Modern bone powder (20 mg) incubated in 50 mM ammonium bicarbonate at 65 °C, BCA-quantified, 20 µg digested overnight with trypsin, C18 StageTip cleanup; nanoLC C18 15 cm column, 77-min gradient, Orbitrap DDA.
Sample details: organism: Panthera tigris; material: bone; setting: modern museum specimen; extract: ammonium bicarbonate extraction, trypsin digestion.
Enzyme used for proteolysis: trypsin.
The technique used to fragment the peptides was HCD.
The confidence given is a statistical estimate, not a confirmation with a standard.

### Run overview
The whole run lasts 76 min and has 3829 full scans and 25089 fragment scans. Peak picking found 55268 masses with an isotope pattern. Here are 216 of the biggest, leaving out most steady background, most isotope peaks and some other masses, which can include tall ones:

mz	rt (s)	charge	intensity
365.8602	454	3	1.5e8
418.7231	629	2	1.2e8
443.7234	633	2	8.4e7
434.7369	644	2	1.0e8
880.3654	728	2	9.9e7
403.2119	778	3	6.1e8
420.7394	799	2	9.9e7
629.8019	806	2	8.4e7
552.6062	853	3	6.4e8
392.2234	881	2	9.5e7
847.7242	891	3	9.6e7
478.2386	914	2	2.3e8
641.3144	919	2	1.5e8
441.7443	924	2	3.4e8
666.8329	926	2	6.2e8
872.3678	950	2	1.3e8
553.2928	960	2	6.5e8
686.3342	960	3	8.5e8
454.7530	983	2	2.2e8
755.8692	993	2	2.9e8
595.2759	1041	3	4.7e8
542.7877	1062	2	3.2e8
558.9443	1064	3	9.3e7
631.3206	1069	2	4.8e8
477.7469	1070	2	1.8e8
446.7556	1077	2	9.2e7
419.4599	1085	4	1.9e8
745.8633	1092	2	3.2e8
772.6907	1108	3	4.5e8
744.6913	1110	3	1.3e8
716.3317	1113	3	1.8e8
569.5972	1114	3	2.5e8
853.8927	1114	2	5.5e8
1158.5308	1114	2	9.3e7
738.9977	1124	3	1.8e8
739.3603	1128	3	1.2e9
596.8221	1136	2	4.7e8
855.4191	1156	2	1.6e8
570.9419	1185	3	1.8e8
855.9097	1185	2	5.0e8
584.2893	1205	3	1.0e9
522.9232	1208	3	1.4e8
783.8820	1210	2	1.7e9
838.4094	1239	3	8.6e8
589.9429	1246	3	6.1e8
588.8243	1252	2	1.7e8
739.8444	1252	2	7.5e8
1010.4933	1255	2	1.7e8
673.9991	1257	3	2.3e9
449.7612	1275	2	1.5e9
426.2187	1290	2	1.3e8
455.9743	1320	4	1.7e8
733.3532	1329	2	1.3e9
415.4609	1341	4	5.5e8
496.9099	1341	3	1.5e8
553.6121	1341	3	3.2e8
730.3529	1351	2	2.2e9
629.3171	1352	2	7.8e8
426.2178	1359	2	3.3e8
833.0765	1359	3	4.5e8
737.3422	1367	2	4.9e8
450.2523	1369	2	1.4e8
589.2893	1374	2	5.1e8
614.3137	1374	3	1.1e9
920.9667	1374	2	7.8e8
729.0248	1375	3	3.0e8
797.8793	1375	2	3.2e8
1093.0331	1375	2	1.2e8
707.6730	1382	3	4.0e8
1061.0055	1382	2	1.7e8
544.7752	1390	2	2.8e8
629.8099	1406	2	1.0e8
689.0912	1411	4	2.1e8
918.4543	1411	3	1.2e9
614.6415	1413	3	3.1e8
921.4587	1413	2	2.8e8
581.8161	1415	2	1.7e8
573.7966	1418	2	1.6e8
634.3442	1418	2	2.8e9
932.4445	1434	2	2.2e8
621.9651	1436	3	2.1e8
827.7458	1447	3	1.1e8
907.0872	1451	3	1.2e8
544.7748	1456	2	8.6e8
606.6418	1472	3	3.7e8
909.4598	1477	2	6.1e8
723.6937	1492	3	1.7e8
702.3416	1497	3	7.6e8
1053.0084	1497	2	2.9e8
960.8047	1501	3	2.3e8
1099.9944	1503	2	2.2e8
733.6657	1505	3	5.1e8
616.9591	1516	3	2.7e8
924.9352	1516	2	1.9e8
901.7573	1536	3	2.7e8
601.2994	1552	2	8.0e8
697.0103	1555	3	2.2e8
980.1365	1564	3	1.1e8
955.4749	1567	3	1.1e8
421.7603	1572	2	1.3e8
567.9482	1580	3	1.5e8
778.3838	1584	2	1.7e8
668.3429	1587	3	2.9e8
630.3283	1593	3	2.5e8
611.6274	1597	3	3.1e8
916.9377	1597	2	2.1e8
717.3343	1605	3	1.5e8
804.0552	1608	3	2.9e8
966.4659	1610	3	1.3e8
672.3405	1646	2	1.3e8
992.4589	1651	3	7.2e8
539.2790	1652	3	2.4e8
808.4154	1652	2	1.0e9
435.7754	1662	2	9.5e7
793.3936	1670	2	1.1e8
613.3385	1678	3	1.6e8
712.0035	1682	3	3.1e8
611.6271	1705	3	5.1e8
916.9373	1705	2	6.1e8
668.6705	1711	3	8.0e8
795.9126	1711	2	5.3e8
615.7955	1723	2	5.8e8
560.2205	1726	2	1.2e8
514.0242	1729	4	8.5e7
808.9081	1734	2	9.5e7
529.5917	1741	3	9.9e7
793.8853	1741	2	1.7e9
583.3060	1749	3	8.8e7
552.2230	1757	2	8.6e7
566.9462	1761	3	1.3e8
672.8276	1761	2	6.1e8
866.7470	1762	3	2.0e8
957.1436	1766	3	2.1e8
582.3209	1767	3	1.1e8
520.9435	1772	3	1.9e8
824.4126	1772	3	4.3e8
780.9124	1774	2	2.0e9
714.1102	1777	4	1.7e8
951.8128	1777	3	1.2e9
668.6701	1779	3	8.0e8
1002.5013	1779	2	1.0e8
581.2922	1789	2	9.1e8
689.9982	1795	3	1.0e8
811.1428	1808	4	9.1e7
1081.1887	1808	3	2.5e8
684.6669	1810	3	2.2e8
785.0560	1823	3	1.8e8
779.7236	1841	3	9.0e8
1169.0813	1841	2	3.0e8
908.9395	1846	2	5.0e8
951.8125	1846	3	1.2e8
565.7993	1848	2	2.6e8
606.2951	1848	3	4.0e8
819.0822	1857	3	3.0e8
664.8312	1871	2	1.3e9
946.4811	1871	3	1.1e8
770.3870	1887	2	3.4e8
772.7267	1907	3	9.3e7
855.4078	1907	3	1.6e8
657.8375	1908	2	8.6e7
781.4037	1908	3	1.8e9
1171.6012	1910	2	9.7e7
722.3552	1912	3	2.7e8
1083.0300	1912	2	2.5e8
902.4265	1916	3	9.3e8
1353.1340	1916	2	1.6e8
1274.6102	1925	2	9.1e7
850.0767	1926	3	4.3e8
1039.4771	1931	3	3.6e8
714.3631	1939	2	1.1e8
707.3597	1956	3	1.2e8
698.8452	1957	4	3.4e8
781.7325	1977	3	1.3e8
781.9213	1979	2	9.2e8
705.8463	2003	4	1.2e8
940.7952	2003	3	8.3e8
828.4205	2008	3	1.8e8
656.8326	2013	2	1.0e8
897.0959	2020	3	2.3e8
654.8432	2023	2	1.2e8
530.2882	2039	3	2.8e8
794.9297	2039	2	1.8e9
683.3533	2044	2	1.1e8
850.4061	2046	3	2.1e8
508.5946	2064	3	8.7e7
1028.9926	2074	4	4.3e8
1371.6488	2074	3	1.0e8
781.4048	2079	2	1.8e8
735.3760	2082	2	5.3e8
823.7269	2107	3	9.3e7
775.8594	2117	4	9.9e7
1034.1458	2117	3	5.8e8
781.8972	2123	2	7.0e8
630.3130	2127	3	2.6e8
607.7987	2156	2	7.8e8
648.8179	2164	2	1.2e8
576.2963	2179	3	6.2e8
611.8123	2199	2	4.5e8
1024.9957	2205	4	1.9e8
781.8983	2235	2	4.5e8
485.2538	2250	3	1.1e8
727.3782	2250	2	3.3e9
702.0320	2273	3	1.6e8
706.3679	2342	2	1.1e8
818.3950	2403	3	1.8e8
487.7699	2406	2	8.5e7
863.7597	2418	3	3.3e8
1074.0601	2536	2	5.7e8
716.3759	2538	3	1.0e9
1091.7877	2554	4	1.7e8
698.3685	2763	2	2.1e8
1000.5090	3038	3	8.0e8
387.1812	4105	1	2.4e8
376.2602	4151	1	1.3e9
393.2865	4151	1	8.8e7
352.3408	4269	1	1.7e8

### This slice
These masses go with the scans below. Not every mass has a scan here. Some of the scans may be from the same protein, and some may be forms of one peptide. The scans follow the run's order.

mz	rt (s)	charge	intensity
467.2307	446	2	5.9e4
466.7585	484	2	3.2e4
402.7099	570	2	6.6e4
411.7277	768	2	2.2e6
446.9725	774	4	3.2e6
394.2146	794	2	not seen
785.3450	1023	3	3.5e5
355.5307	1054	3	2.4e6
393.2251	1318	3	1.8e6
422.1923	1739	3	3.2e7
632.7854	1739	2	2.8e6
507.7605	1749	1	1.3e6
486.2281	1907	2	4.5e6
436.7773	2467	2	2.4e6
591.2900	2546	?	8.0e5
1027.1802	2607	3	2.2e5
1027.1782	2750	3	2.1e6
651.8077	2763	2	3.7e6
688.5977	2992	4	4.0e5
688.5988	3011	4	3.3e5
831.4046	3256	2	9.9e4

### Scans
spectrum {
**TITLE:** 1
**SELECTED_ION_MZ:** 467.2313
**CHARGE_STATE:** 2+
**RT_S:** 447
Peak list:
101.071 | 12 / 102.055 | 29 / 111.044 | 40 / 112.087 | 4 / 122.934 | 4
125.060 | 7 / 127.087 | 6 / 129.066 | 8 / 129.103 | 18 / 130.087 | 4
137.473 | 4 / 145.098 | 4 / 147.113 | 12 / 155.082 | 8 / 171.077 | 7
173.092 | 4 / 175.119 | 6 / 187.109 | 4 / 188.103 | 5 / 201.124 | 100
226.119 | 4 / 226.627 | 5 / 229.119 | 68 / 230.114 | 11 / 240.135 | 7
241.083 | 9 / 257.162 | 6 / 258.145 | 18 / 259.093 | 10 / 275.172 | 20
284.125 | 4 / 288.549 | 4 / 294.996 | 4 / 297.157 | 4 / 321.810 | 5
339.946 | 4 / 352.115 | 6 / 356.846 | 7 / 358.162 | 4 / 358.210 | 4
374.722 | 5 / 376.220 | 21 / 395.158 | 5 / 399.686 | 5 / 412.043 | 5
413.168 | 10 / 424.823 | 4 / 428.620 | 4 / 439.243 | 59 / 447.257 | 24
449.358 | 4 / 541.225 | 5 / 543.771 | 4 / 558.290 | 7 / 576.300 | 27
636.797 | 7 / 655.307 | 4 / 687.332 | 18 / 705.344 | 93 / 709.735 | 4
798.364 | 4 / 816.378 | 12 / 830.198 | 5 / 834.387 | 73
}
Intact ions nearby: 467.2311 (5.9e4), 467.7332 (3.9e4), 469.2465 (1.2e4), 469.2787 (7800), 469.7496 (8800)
Fragment annotation:
- immonium Q, 101.071
- immonium E, 102.055
- y1-H2O, 129.103
- y1-NH3, 130.087
- AT-CO internal, 145.098
- y1, 147.113
- AT-H2O internal, 155.082
- AT internal, 173.092
- a2, 201.124
- b2, 229.119
- TQ internal, 230.114
- EE-H2O internal, 241.083
- y2-H2O, 257.162
- y2-NH3, 258.145
- EE internal, 259.093
- y2, 275.172
- b3, 358.162
- y3-H2O, 358.210
- y3, 376.220
- y4, 447.257
- y5-H2O, 558.290
- y5, 576.300
- y6-H2O, 687.332
- y6, 705.344
- y7-H2O, 816.378
- y7, 834.387
Candidates:
  VEEEATQK [confident]
From: Myosin-9 (MYH9, A0A9W2UYK4, Panthera pardus)

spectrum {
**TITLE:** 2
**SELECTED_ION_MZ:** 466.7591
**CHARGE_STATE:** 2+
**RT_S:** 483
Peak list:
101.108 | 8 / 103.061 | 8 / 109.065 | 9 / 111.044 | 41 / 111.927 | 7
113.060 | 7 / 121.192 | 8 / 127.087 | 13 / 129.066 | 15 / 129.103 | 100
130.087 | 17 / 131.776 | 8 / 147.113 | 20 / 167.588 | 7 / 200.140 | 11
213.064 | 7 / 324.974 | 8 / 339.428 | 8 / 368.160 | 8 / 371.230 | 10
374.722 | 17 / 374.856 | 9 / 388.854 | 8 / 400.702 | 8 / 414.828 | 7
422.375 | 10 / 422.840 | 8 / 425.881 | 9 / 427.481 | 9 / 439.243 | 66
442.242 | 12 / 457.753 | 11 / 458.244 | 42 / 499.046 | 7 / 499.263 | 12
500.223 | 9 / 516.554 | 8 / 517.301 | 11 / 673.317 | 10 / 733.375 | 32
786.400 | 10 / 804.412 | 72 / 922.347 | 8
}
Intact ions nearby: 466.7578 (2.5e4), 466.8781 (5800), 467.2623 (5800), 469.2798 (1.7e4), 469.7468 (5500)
Fragment annotation:
- a1, 101.108
- y1-H2O, 129.103
- y1-NH3, 130.087
- y1, 147.113
- b2, 200.140
- y3-NH3, 371.230
- parent-H2O^2+, 457.753
- parent-NH3^2+, 458.244
- y4, 517.301
- b6, 673.317
- y6, 733.375
- b7, 786.400
- y7, 804.412
Candidates:
  KATDEQLK [confident]
From: Albumin (ALB, A0A9V1GJY1, Panthera pardus)

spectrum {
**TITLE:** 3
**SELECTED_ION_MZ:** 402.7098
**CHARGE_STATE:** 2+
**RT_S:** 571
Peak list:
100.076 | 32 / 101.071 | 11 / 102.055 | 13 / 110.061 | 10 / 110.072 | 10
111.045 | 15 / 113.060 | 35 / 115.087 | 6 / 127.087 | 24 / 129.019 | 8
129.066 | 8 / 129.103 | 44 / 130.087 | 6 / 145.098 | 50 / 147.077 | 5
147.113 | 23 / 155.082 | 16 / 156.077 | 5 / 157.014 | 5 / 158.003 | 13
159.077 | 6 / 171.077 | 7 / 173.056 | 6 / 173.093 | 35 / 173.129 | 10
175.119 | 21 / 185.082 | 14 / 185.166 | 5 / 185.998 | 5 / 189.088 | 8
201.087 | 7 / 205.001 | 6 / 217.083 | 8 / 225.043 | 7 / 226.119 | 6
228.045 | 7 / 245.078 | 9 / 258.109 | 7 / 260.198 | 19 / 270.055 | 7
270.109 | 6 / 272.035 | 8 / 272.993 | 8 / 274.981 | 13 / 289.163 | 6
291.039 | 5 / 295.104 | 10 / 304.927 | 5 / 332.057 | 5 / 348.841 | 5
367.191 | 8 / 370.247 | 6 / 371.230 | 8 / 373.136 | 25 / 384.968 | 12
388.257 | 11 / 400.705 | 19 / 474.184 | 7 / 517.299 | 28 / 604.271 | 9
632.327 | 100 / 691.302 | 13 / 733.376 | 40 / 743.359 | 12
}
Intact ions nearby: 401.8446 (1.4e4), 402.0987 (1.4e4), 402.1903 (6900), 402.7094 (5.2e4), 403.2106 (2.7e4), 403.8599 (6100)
Relative to scan 2, this peptide measures about 128.10 Da lighter. Shared peaks include scan 2's y1, y4 and y6.
Fragment annotation:
- immonium Q, 101.071
- immonium E, 102.055
- y1-H2O, 129.103
- y1-NH3, 130.087
- a2, 145.098
- y1, 147.113
- b2-H2O, 155.082
- b2, 173.093
- y2, 260.198
- b3-H2O, 270.109
- y6^2+, 367.191
- y3-H2O, 370.247
- y3-NH3, 371.230
- DEQ internal, 373.136
- y3, 388.257
- TDEQ internal, 474.184
- y4, 517.299
- y5, 632.327
- y6, 733.376
Candidates:
  ATDEQLK [probable]
  ATDEQIK [unlikely]
From: Albumin (ALB, A0A9V1GJY1, Panthera pardus)

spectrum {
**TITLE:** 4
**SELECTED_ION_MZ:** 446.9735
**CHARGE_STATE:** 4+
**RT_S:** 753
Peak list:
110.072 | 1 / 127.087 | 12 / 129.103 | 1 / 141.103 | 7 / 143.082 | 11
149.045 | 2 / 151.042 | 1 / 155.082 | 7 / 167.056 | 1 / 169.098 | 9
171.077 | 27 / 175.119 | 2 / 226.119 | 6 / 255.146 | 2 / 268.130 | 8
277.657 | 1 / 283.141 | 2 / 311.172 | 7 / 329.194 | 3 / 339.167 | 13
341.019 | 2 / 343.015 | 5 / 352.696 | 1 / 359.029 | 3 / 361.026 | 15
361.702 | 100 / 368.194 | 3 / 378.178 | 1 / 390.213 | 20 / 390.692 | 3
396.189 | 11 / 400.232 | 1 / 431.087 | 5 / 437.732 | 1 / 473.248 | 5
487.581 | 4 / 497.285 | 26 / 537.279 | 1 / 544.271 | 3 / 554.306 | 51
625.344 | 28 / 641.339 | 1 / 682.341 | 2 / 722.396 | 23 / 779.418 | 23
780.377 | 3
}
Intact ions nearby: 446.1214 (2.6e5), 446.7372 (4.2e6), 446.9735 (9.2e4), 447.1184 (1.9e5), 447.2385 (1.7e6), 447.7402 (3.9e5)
Fragment annotation:
- immonium H, 110.072
- a2, 127.087
- b2, 155.082
- y1, 175.119
- b3, 268.130
- y7^2+, 390.692
- y4, 473.248
- y14^3+, 487.581
- y16^3+, 544.271
- y13^2+, 682.341
- y7, 780.377
Candidates:
  GPP[+15.9949]GPP[+15.9949]GKDGLP[+15.9949]GHP[+15.9949]GQR [unlikely]
From: Collagen type V alpha 1 chain (COL5A1, A0A8C8YC78, Panthera leo), if the peptide is right

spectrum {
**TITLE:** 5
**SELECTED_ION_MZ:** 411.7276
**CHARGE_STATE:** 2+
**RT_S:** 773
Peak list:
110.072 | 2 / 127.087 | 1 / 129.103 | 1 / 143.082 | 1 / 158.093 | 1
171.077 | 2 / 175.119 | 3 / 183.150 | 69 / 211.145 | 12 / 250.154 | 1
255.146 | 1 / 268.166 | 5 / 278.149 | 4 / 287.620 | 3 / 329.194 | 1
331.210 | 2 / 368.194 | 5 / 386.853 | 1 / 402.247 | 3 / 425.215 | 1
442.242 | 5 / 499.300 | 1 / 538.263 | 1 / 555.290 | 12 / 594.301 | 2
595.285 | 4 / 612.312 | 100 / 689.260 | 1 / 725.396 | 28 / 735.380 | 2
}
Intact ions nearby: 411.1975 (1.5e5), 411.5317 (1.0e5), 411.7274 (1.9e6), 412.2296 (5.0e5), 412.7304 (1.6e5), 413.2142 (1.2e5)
Fragment annotation:
- y1-NH3, 158.093
- y1, 175.119
- a2, 183.150
- b2, 211.145
- b3-H2O, 250.154
- y2-NH3, 255.146
- b3, 268.166
- y5^2+, 278.149
- y3, 329.194
- y5-NH3, 538.263
- y5, 555.290
- y6-H2O, 594.301
- y6-NH3, 595.285
- y6, 612.312
Candidates:
  LPGEPGPR [likely]
  PLGEPGPR [unlikely]
From: Collagen type V alpha 1 chain (COL5A1, A0A8C8YC78, Panthera leo), if the peptide is right

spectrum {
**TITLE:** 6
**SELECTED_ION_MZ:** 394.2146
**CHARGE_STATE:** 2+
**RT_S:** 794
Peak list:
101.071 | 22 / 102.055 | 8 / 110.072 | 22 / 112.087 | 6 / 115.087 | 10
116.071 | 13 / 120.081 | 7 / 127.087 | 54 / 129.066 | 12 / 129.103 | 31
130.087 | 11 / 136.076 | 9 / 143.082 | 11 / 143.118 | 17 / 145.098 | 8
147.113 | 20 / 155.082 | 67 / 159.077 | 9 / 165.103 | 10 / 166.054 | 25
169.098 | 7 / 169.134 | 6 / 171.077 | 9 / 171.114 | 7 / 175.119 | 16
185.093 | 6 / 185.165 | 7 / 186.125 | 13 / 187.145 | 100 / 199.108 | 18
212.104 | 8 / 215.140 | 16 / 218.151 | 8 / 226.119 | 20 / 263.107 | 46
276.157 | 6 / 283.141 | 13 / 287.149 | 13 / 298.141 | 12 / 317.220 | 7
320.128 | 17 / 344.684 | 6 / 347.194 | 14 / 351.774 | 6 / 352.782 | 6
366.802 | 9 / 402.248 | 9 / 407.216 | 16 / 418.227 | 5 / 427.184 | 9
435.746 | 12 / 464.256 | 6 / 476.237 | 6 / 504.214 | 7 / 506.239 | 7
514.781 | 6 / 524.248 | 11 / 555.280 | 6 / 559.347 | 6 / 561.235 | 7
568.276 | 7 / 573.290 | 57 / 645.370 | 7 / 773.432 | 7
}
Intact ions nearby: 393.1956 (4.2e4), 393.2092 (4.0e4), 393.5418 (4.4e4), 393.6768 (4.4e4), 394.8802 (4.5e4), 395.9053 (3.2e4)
Fragment annotation:
- immonium E, 102.055
- y1-H2O, 129.103
- y1-NH3, 130.087
- y1, 147.113
- a2, 187.145
- b2, 215.140
- y2, 276.157
- y5^2+, 287.149
- PEA internal, 298.141
- y3, 347.194
- PEAE internal, 427.184
- y4, 476.237
- y5-H2O, 555.280
- y5, 573.290
Candidates:
  TLPEAEK [confident]
From: Albumin (ALB, A0A9V1GJY1, Panthera pardus)

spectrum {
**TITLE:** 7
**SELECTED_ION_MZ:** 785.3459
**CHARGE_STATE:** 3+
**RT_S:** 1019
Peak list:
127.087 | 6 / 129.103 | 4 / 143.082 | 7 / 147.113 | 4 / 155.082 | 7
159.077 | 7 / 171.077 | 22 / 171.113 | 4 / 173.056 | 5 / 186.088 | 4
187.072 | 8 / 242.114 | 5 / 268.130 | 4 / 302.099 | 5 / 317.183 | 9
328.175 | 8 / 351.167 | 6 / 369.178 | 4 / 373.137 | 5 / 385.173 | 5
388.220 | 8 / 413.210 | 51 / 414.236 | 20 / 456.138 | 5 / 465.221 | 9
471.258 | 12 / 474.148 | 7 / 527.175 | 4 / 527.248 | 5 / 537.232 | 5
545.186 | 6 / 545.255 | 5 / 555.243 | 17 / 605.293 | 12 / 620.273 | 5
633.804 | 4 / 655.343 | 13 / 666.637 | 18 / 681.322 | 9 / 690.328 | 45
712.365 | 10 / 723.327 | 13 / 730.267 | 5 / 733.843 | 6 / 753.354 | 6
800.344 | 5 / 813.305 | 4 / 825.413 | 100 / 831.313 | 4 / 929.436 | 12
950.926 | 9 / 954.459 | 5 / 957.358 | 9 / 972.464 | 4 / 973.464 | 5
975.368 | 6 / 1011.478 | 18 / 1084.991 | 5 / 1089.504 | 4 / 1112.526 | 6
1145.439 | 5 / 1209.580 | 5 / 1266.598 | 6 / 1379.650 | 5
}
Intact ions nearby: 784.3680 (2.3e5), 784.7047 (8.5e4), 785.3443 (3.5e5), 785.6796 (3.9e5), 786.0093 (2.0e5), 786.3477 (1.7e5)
Fragment annotation:
- GP-CO internal, 127.087
- y1-H2O, 129.103
- P[+15.9949]G-CO internal, 143.082
- y1, 147.113
- GP internal, 155.082
- TG internal, 159.077
- P[+15.9949]G internal, 171.077
- b2, 173.056
- GQ internal, 186.088
- GE internal, 187.072
- GPS internal, 242.114
- P[+15.9949]GP internal, 268.130
- DGE internal, 302.099
- y3, 317.183
- y7^2+, 328.175
- P[+15.9949]GPT internal, 369.178
- DGEA internal, 373.137
- PTGE internal, 385.173
- y9^2+, 413.210
- y4, 414.236
- b5-H2O, 456.138
- y5, 471.258
- b5, 474.148
- b6-H2O, 527.175
- b6, 545.186
- P[+15.9949]GPTGE internal, 555.243
- y13^2+, 605.293
- y14^2+, 633.804
- y7, 655.343
- y15-H2O^2+, 681.322
- y15^2+, 690.328
- y8, 712.365
- b8, 730.267
- y16^2+, 733.843
- y17-H2O^2+, 753.354
- b9-H2O, 813.305
- y9, 825.413
- b9, 831.313
- y10, 954.459
- b11-H2O, 957.358
- b11, 975.368
- y11, 1011.478
- y12, 1112.526
- b13, 1145.439
- y13, 1209.580
- y14, 1266.598
- y15, 1379.650
Candidates:
  GDDGEAGQTGSP[+15.9949]GPTGEP[+15.9949]GPSGPP[+15.9949]GK [likely]
From: Collagen type V alpha 1 chain (COL5A1, A0A8C8YC78, Panthera leo), if the peptide is right

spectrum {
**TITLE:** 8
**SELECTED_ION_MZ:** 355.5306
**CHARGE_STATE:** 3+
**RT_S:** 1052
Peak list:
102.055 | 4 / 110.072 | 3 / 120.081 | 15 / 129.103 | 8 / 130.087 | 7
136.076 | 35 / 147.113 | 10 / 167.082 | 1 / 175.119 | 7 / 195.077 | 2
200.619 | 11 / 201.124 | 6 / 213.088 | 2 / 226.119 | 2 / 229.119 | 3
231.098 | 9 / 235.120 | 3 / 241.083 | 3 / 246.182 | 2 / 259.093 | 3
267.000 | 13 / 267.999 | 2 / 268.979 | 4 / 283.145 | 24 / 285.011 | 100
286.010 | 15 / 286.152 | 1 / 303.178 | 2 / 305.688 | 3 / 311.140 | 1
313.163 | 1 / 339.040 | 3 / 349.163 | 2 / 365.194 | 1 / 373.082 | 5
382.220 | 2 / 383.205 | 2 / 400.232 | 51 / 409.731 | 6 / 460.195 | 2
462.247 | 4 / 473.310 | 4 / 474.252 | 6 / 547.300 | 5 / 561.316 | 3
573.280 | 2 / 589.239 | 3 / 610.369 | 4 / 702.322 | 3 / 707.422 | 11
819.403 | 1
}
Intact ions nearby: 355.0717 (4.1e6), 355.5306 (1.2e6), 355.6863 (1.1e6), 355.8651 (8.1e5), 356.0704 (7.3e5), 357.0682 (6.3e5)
Fragment annotation:
- immonium E, 102.055
- immonium H, 110.072
- y1-H2O, 129.103
- y1-NH3, 130.087
- y1, 147.113
- a2, 201.124
- b2, 229.119
- y2, 246.182
- y5^2+, 305.688
- y7-H2O^2+, 409.731
- y4, 473.310
- y8-H2O^2+, 474.252
- y5, 610.369
- y6, 707.422
- b7, 819.403
Candidates:
  VEEPHNLVK [confident]
From: Albumin (ALB, A0A9V1GJY1, Panthera pardus)

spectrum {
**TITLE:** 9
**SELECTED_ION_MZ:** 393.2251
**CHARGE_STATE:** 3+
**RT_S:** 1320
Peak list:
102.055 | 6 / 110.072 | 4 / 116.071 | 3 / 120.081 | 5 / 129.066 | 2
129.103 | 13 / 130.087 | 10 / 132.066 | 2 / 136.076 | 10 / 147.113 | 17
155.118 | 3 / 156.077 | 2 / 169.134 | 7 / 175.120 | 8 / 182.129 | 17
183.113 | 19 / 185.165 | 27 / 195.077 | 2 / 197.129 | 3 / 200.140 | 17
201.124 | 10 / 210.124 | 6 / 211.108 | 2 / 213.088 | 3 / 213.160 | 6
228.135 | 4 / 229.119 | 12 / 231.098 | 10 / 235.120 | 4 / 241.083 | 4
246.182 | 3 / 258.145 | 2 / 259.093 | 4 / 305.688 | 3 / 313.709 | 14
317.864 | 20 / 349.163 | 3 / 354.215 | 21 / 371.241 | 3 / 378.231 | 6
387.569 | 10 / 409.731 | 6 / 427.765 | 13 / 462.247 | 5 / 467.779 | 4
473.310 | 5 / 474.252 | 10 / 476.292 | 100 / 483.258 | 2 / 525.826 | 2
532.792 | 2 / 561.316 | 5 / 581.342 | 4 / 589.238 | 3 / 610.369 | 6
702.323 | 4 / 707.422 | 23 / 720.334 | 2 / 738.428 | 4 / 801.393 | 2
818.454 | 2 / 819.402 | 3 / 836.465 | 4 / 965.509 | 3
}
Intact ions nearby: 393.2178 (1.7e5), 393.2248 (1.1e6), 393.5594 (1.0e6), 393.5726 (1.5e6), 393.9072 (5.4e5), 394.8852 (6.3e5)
Compared with scan 8, this peptide measures about 113.08 Da heavier. Recurring here: scan 8's y1, y2, y4, y5, y5^2+ and y6.
Fragment annotation:
- immonium E, 102.055
- immonium H, 110.072
- y1-H2O, 129.103
- y1-NH3, 130.087
- y1, 147.113
- a2, 185.165
- b2, 213.160
- y2, 246.182
- y5^2+, 305.688
- PHN internal, 349.163
- y6^2+, 354.215
- y7-H2O^2+, 409.731
- PHNL internal, 462.247
- y4, 473.310
- y8-H2O^2+, 474.252
- y8^2+, 483.258
- y9^2+, 532.792
- PHNLV internal, 561.316
- y5, 610.369
- y6, 707.422
- b7-H2O, 801.393
- y7-H2O, 818.454
- b7, 819.402
- y7, 836.465
- y8, 965.509
Candidates:
  LVEEPHNLVK [confident]
From: Albumin (ALB, A0A9V1GJY1, Panthera pardus)

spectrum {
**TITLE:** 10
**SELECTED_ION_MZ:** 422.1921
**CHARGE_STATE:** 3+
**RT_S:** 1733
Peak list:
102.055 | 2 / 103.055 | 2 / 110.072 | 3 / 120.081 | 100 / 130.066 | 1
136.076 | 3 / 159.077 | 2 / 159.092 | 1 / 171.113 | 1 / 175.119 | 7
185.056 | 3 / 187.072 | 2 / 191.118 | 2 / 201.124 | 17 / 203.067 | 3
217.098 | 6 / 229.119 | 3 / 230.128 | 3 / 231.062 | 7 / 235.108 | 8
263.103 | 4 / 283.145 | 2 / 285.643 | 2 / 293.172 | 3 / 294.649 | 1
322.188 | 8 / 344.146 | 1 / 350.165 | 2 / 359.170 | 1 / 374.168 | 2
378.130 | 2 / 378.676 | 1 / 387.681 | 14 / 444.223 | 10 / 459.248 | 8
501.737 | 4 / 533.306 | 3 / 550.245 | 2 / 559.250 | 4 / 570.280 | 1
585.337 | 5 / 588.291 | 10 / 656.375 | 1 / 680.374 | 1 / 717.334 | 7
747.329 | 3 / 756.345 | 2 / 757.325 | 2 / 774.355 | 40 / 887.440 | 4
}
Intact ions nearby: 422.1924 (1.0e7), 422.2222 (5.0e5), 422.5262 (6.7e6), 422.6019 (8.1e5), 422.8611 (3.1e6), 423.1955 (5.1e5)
Fragment annotation:
- immonium E, 102.055
- immonium H, 110.072
- immonium F, 120.081
- GE-CO internal, 159.077
- LG internal, 171.113
- y1, 175.119
- GE internal, 187.072
- DL-CO internal, 201.124
- N[+0.9840]D-CO internal, 203.067
- DL internal, 229.119
- y3^2+, 230.128
- N[+0.9840]D internal, 231.062
- a2, 235.108
- b2, 263.103
- y4-H2O^2+, 285.643
- y4^2+, 294.649
- y2, 322.188
- N[+0.9840]DL internal, 344.146
- y5-H2O^2+, 350.165
- y5^2+, 359.170
- b3, 378.130
- y6-H2O^2+, 378.676
- y6^2+, 387.681
- y7^2+, 444.223
- y3, 459.248
- y8^2+, 501.737
- y9-H2O^2+, 550.245
- y9^2+, 559.250
- y4-H2O, 570.280
- y4, 588.291
- y5, 717.334
- y6-H2O, 756.345
- y6-NH3, 757.325
- y6, 774.355
- y7, 887.440
Candidates:
  FN[+0.9840]DLGEEHFR [confident]
From: Albumin (ALB, A0A9V1GJY1, Panthera pardus)

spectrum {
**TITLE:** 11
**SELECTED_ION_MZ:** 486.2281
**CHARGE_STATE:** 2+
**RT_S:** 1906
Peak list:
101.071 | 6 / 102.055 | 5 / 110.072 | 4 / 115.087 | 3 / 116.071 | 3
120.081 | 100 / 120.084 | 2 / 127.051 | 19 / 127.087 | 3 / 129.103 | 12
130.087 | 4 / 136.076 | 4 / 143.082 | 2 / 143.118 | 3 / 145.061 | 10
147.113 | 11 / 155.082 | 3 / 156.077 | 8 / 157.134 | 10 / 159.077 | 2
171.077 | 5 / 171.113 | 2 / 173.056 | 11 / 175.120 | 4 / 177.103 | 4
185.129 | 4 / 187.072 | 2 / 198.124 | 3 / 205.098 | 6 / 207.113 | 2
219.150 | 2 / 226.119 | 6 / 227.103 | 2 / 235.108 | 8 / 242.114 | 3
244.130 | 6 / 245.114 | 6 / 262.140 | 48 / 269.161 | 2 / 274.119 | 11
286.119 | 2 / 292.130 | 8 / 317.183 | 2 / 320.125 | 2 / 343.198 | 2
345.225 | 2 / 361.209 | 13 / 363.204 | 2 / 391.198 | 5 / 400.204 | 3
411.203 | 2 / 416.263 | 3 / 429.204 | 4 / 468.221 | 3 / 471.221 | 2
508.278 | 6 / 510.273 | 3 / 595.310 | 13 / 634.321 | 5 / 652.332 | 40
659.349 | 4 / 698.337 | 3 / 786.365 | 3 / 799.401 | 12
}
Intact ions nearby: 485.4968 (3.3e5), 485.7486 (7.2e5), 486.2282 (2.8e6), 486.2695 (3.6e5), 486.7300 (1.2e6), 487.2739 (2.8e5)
Fragment annotation:
- immonium F, 120.081
- y1-H2O, 129.103
- y1-NH3, 130.087
- a2, 145.061
- y1, 147.113
- b2, 173.056
- FG-CO internal, 177.103
- FG internal, 205.098
- SF-CO internal, 207.113
- SF internal, 235.108
- y2-H2O, 244.130
- y2-NH3, 245.114
- y2, 262.140
- a3, 292.130
- b3, 320.125
- y3-H2O, 343.198
- y3, 361.209
- y7-H2O^2+, 391.198
- y7^2+, 400.204
- y4, 508.278
- y5, 595.310
- y6-H2O, 634.321
- y6, 652.332
- y7, 799.401
Candidates:
  GDFGSFVDK [confident]
From: Albumin (ALB, A0A9V1GJY1, Panthera pardus)

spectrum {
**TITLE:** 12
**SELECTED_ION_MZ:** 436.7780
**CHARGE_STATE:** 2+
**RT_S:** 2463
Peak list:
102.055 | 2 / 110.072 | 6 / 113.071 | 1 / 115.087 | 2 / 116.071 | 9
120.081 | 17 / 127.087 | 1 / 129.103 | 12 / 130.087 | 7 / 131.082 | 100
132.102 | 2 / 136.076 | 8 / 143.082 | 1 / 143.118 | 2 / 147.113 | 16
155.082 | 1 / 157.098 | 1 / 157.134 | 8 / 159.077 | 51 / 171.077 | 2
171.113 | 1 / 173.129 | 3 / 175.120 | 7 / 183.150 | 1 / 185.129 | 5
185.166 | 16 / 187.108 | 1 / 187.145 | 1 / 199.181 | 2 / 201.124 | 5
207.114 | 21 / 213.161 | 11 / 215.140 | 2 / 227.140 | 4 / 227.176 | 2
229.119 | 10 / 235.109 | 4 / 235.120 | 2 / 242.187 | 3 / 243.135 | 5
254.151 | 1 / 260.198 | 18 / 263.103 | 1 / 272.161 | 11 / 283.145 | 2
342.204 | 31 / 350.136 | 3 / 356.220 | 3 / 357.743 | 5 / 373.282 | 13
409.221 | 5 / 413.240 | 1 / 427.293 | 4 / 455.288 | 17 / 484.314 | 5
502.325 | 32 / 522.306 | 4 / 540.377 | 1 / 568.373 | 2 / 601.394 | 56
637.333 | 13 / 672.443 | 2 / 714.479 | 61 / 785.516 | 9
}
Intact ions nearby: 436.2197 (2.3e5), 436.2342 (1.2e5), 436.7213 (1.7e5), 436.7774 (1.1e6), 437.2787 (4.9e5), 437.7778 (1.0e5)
Fragment annotation:
- immonium E, 102.055
- y1-H2O, 129.103
- y1-NH3, 130.087
- a2, 131.082
- y1, 147.113
- AL-CO internal, 157.134
- b2, 159.077
- AL internal, 185.129
- LV-CO internal, 185.166
- LL-CO internal, 199.181
- VE-CO internal, 201.124
- LV internal, 213.161
- EL-CO internal, 215.140
- LL internal, 227.176
- VE internal, 229.119
- y2-H2O, 242.187
- EL internal, 243.135
- b3-H2O, 254.151
- y2, 260.198
- b3, 272.161
- LVE internal, 342.204
- ELL internal, 356.220
- y6^2+, 357.743
- y3, 373.282
- ALVE internal, 413.240
- LVEL internal, 455.288
- y4-H2O, 484.314
- y4, 502.325
- y5, 601.394
- y6, 714.479
- y7, 785.516
Candidates:
  SALVELLK [confident]
From: Albumin (ALB, A0A9V1GJY1, Panthera pardus)

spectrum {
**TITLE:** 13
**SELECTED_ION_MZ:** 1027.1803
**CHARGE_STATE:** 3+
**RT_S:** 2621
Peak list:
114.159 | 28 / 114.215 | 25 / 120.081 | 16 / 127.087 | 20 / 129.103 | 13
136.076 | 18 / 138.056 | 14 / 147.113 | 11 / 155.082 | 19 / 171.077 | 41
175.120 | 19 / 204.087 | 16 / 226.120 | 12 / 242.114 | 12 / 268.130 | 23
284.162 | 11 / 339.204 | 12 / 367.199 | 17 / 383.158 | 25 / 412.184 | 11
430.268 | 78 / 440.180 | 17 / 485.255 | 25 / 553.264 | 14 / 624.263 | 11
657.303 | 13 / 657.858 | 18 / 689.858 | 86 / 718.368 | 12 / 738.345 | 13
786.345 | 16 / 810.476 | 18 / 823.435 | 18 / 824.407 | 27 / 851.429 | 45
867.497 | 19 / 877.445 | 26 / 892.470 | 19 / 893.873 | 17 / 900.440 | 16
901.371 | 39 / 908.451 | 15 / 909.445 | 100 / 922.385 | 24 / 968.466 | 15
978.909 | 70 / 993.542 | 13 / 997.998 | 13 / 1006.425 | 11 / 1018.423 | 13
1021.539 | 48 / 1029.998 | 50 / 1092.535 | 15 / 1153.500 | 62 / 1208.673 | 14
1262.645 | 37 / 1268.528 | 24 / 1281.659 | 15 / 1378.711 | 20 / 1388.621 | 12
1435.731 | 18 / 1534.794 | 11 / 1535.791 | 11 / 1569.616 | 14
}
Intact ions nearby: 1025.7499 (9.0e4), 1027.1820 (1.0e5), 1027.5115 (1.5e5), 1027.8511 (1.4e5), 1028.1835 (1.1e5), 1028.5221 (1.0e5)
Fragment annotation:
- GP-CO internal, 127.087
- y1-H2O, 129.103
- y1, 147.113
- GP internal, 155.082
- P[+15.9949]G internal, 171.077
- P[+15.9949]GA internal, 242.114
- P[+15.9949]GP internal, 268.130
- b3, 284.162
- P[+15.9949]GPV internal, 367.199
- P[+15.9949]GPD internal, 383.158
- P[+15.9949]GAP[+15.9949]G internal, 412.184
- y4, 430.268
- P[+15.9949]GPDG internal, 440.180
- P[+15.9949]GPVGE internal, 553.264
- y14-CH4SO^2+, 657.858
- y14^2+, 689.858
- y15^2+, 718.368
- y8, 810.476
- a9, 823.435
- y17^2+, 824.407
- b9, 851.429
- y9, 867.497
- y19-CH4SO^2+, 877.445
- y19-H2O^2+, 900.440
- b10, 908.451
- y19^2+, 909.445
- a11, 993.542
- y22-CH4SO^2+, 997.998
- b11, 1021.539
- y22^2+, 1029.998
- b14, 1262.645
- y13, 1281.659
- y14, 1378.711
- y15, 1435.731
Candidates:
  GIP[+15.9949]GPVGEQGLP[+15.9949]GAP[+15.9949]GPDGPP[+15.9949]GPM[+15.9949]GPP[+15.9949]GLP[+15.9949]GLK [unlikely]
From: Collagen type V alpha 1 chain (COL5A1, A0A8C8YC78, Panthera leo), if the peptide is right

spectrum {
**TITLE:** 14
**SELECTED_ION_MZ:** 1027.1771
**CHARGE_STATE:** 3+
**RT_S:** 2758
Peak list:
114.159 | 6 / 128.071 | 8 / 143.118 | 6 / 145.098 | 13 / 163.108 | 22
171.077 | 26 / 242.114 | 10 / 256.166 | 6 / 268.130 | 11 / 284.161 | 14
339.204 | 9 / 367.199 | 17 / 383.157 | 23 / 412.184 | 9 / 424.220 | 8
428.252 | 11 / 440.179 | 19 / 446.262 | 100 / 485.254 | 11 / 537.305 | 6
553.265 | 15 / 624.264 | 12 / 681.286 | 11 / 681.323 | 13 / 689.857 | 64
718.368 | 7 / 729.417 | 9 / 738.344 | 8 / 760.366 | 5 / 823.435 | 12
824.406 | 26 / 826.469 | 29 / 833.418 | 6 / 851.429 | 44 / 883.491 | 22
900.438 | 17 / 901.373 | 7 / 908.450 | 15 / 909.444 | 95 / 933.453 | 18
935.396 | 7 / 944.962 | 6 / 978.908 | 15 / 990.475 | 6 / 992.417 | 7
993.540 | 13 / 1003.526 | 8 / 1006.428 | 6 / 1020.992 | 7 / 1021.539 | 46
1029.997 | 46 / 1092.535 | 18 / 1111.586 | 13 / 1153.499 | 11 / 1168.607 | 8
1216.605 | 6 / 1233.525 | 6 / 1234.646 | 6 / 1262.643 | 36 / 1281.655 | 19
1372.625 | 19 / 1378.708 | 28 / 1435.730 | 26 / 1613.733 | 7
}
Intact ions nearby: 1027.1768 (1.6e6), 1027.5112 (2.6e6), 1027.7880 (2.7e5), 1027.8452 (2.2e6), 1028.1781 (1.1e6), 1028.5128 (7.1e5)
Fragment annotation:
- a2, 143.118
- P[+15.9949]G internal, 171.077
- P[+15.9949]GA internal, 242.114
- a3, 256.166
- P[+15.9949]GP internal, 268.130
- b3, 284.161
- P[+15.9949]GPV internal, 367.199
- P[+15.9949]GPD internal, 383.157
- P[+15.9949]GAP[+15.9949]G internal, 412.184
- P[+15.9949]GPVG internal, 424.220
- P[+15.9949]GPDG internal, 440.179
- b6, 537.305
- P[+15.9949]GPVGE internal, 553.265
- y14^2+, 689.857
- y15^2+, 718.368
- a9, 823.435
- y17^2+, 824.406
- y8, 826.469
- b9-H2O, 833.418
- b9, 851.429
- y9, 883.491
- y19-H2O^2+, 900.438
- b10, 908.450
- y19^2+, 909.444
- y20^2+, 944.962
- a11, 993.540
- b11-H2O, 1003.526
- y22-H2O^2+, 1020.992
- b11, 1021.539
- y22^2+, 1029.997
- y11, 1111.586
- y12, 1168.607
- a14, 1234.646
- b14, 1262.643
- y13, 1281.655
- y14, 1378.708
- y15, 1435.730
Candidates:
  GIP[+15.9949]GPVGEQGLP[+15.9949]GAP[+15.9949]GPDGPP[+15.9949]GPMGP[+15.9949]P[+15.9949]GLP[+15.9949]GLK [possible]
From: Collagen type V alpha 1 chain (COL5A1, A0A8C8YC78, Panthera leo), if the peptide is right

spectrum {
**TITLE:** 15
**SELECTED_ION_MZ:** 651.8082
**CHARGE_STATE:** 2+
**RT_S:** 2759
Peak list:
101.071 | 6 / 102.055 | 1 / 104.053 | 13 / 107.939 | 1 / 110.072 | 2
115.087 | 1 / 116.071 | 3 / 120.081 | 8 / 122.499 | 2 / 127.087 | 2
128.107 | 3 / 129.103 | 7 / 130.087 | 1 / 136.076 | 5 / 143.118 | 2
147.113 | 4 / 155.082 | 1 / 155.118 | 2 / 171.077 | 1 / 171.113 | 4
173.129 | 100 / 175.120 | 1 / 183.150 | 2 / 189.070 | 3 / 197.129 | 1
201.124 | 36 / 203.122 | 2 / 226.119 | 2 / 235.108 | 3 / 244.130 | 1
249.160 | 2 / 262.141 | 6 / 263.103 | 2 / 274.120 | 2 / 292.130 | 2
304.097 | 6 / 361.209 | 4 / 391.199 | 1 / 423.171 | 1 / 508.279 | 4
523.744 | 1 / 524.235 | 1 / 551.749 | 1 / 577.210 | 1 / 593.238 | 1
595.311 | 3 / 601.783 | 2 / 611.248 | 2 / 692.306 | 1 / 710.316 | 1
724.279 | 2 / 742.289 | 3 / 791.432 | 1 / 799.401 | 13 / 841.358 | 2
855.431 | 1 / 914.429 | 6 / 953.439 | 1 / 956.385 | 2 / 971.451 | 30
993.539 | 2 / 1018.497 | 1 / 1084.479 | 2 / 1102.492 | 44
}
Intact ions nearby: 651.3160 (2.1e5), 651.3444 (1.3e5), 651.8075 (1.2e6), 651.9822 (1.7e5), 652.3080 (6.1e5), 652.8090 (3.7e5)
Against scan 11, the neutral mass is about 331.16 Da heavier. The peaks in common include that scan's y1, y2, y3, y4, y5 and y7.
Fragment annotation:
- immonium M, 104.053
- immonium F, 120.081
- y1-H2O, 129.103
- y1-NH3, 130.087
- y1, 147.113
- a2, 173.129
- MG internal, 189.070
- b2, 201.124
- SF internal, 235.108
- y2-H2O, 244.130
- y2, 262.141
- DF internal, 263.103
- FGS-H2O internal, 274.120
- FGS internal, 292.130
- MGD internal, 304.097
- y3, 361.209
- y7-H2O^2+, 391.199
- y4, 508.279
- y10^2+, 551.749
- y5, 595.311
- y7, 799.401
- y8, 914.429
- y9-H2O, 953.439
- y9, 971.451
- y10-H2O, 1084.479
- y10, 1102.492
Candidates:
  TVMGDFGSFVDK [confident]
From: Albumin (ALB, A0A9V1GJY1, Panthera pardus)

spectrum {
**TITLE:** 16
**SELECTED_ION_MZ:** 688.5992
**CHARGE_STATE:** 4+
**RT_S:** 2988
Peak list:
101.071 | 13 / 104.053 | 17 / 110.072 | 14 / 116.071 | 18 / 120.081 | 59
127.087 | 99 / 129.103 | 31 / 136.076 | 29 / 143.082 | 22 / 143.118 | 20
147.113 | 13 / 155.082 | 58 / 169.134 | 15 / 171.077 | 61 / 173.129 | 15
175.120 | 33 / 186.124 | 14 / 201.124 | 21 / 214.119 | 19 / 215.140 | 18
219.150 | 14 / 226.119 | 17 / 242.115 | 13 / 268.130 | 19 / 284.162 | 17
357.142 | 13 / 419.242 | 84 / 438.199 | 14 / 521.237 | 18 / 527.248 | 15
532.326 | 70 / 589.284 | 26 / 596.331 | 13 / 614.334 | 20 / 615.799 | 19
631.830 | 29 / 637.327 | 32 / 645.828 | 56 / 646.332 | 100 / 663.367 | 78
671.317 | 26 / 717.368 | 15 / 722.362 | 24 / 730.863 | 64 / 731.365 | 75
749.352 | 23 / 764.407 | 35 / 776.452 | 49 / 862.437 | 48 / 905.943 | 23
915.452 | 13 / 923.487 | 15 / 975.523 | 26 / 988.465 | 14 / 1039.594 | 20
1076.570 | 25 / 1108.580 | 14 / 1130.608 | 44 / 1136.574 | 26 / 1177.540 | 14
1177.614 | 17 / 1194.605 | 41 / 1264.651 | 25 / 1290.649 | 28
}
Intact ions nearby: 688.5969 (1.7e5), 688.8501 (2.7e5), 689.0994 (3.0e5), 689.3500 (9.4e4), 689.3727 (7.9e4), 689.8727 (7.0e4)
Fragment annotation:
- immonium M, 104.053
- immonium F, 120.081
- a2, 127.087
- P[+15.9949]G-CO internal, 143.082
- b2, 155.082
- P[+15.9949]G internal, 171.077
- y1, 175.120
- P[+15.9949]GA internal, 242.115
- b3, 268.130
- P[+15.9949]GL internal, 284.162
- P[+15.9949]GAD internal, 357.142
- y3, 419.242
- P[+15.9949]GPP[+15.9949]G internal, 438.199
- P[+15.9949]GADGL internal, 527.248
- y4, 532.326
- b13^2+, 589.284
- y11-CH4SO^2+, 614.334
- y11-H2O^2+, 637.327
- b14^2+, 645.828
- y11^2+, 646.332
- y5, 663.367
- y13-H2O^2+, 722.362
- b16^2+, 730.863
- y13^2+, 731.365
- b8, 764.407
- y6, 776.452
- b20-H2O^2+, 905.943
- y7, 923.487
- b21^2+, 988.465
- y10-CH4SO, 1130.608
- y10, 1194.605
- b14, 1290.649
Candidates:
  GPP[+15.9949]GRP[+15.9949]GLP[+15.9949]GADGLP[+15.9949]GPP[+15.9949]GTM[+15.9949]LMLPFR [likely]
From: Collagen type V alpha 1 chain (COL5A1, A0A8C8YC78, Panthera leo), if the peptide is right

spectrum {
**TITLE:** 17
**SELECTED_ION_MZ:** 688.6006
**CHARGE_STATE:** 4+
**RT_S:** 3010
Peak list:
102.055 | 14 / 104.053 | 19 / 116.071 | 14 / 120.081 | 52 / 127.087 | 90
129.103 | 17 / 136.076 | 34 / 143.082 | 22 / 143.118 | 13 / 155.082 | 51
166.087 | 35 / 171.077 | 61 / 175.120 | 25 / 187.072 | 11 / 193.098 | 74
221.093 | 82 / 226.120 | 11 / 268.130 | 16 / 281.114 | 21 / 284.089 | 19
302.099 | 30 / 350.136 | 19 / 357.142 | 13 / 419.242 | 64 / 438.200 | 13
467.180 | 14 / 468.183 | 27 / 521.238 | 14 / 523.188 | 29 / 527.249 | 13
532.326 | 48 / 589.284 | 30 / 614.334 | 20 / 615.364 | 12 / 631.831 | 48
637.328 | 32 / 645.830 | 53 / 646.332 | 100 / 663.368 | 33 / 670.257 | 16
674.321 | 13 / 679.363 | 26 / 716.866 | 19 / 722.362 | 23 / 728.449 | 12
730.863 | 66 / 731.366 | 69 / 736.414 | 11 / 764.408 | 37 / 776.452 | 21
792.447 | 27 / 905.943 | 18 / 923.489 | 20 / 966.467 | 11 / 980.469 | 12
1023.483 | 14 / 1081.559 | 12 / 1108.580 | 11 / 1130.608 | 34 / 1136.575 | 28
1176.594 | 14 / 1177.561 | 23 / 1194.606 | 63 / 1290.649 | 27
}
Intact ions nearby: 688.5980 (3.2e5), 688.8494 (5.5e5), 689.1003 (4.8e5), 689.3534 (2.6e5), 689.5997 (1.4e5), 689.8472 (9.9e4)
Fragment annotation:
- immonium M, 104.053
- immonium F, 120.081
- a2, 127.087
- P[+15.9949]G-CO internal, 143.082
- b2, 155.082
- P[+15.9949]G internal, 171.077
- y1, 175.120
- AD internal, 187.072
- b3, 268.130
- P[+15.9949]GAD internal, 357.142
- y3, 419.242
- P[+15.9949]GPP[+15.9949]G internal, 438.200
- P[+15.9949]GADGL internal, 527.249
- y4, 532.326
- b13^2+, 589.284
- y11-CH4SO^2+, 614.334
- y11-H2O^2+, 637.328
- b14^2+, 645.830
- y11^2+, 646.332
- y5, 663.368
- y13-H2O^2+, 722.362
- b16^2+, 730.863
- y13^2+, 731.366
- a8, 736.414
- b8, 764.408
- y6, 776.452
- b20-H2O^2+, 905.943
- y7, 923.489
- y9, 1081.559
- y10-CH4SO, 1130.608
- y10-H2O, 1176.594
- b13, 1177.561
- y10, 1194.606
- b14, 1290.649
Candidates:
  GPP[+15.9949]GRP[+15.9949]GLP[+15.9949]GADGLP[+15.9949]GPP[+15.9949]GTM[+15.9949]LMLPFR [possible]
  GP[+15.9949]PGRP[+15.9949]GLP[+15.9949]GADGLP[+15.9949]GPP[+15.9949]GTMLM[+15.9949]LPFR [unlikely]
From: Collagen type V alpha 1 chain (COL5A1, A0A8C8YC78, Panthera leo), if the peptide is right

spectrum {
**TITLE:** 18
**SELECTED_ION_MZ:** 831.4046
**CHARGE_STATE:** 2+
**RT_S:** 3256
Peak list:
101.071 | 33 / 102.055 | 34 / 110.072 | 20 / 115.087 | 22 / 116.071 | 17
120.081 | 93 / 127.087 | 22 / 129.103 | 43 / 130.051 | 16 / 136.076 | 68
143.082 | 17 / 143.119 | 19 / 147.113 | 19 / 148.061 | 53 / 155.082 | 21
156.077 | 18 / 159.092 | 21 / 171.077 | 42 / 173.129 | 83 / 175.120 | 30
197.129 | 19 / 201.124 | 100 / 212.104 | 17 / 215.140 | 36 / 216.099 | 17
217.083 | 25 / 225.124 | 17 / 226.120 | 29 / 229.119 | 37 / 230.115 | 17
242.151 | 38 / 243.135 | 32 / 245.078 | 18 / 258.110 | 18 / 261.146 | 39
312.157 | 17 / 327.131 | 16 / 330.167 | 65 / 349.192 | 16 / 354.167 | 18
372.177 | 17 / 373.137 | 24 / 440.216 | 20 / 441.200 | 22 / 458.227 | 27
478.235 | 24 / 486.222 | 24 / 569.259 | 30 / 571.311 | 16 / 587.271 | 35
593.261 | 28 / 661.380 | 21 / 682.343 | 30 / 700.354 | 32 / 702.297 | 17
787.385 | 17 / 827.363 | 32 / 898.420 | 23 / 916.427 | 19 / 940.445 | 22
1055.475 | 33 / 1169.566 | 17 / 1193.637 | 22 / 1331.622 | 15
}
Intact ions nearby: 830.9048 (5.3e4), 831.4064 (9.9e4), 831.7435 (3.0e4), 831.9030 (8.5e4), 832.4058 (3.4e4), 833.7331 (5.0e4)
Fragment annotation:
- immonium Q, 101.071
- a1, 102.055
- y1-H2O, 130.051
- y1, 148.061
- a2, 215.140
- b2-H2O, 225.124
- b2, 243.135
- y2, 261.146
- LES-H2O internal, 312.157
- LES internal, 330.167
- b3-H2O, 354.167
- b3, 372.177
- QED internal, 373.137
- b4-H2O, 441.200
- LESQ internal, 458.227
- LQED internal, 486.222
- b5-H2O, 569.259
- b5, 587.271
- b6-H2O, 682.343
- b6, 700.354
- b7, 787.385
- b8-H2O, 898.420
- b8, 916.427
Candidates:
  ELESQISELQEDLE [probable]
From: Myosin-9 (MYH9, A0A9W2UYK4, Panthera pardus)

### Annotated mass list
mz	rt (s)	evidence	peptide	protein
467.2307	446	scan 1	VEEEATQK	MYH9
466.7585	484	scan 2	KATDEQLK	ALB
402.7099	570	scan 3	ATDEQLK	ALB
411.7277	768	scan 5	LPGEPGPR (uncertain)	COL5A1, if the peptide is right
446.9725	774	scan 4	GPP[+15.9949]GPP[+15.9949]GKDGLP[+15.9949]GHP[+15.9949]GQR (only a guess)	COL5A1, if the peptide is right
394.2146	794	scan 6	TLPEAEK	ALB
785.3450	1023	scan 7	GDDGEAGQTGSP[+15.9949]GPTGEP[+15.9949]GPSGPP[+15.9949]GK (uncertain)	COL5A1, if the peptide is right
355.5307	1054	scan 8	VEEPHNLVK	ALB
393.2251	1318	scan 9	LVEEPHNLVK	ALB
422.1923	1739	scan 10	FN[+0.9840]DLGEEHFR	ALB
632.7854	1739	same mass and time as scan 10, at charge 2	FN[+0.9840]DLGEEHFR	ALB
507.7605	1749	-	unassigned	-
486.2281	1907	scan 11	GDFGSFVDK	ALB
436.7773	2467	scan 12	SALVELLK	ALB
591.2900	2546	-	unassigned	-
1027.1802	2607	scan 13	GIP[+15.9949]GPVGEQGLP[+15.9949]GAP[+15.9949]GPDGPP[+15.9949]GPM[+15.9949]GPP[+15.9949]GLP[+15.9949]GLK (only a guess)	COL5A1, if the peptide is right
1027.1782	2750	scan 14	GIP[+15.9949]GPVGEQGLP[+15.9949]GAP[+15.9949]GPDGPP[+15.9949]GPMGP[+15.9949]P[+15.9949]GLP[+15.9949]GLK (only a guess)	COL5A1, if the peptide is right
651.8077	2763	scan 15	TVMGDFGSFVDK	ALB
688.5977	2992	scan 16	GPP[+15.9949]GRP[+15.9949]GLP[+15.9949]GADGLP[+15.9949]GPP[+15.9949]GTM[+15.9949]LMLPFR (uncertain)	COL5A1, if the peptide is right
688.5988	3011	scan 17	GPP[+15.9949]GRP[+15.9949]GLP[+15.9949]GADGLP[+15.9949]GPP[+15.9949]GTM[+15.9949]LMLPFR (uncertain)	COL5A1, if the peptide is right
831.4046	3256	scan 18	ELESQISELQEDLE	MYH9

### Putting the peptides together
- Scans 1 and 18: 2 peptides of Myosin-9 (MYH9, A0A9W2UYK4, Panthera pardus). These scans cover residues 1092-1099 and 1108-1121 of its 1960 residues.
- Scans 2, 3, 6, 8, 9, 10, 11, 12 and 15: 9 peptides of Albumin (ALB, A0A9V1GJY1, Panthera pardus). These scans cover residues 35-44, 404-413, 539-545, 551-558 and 562-581 of its 608 residues.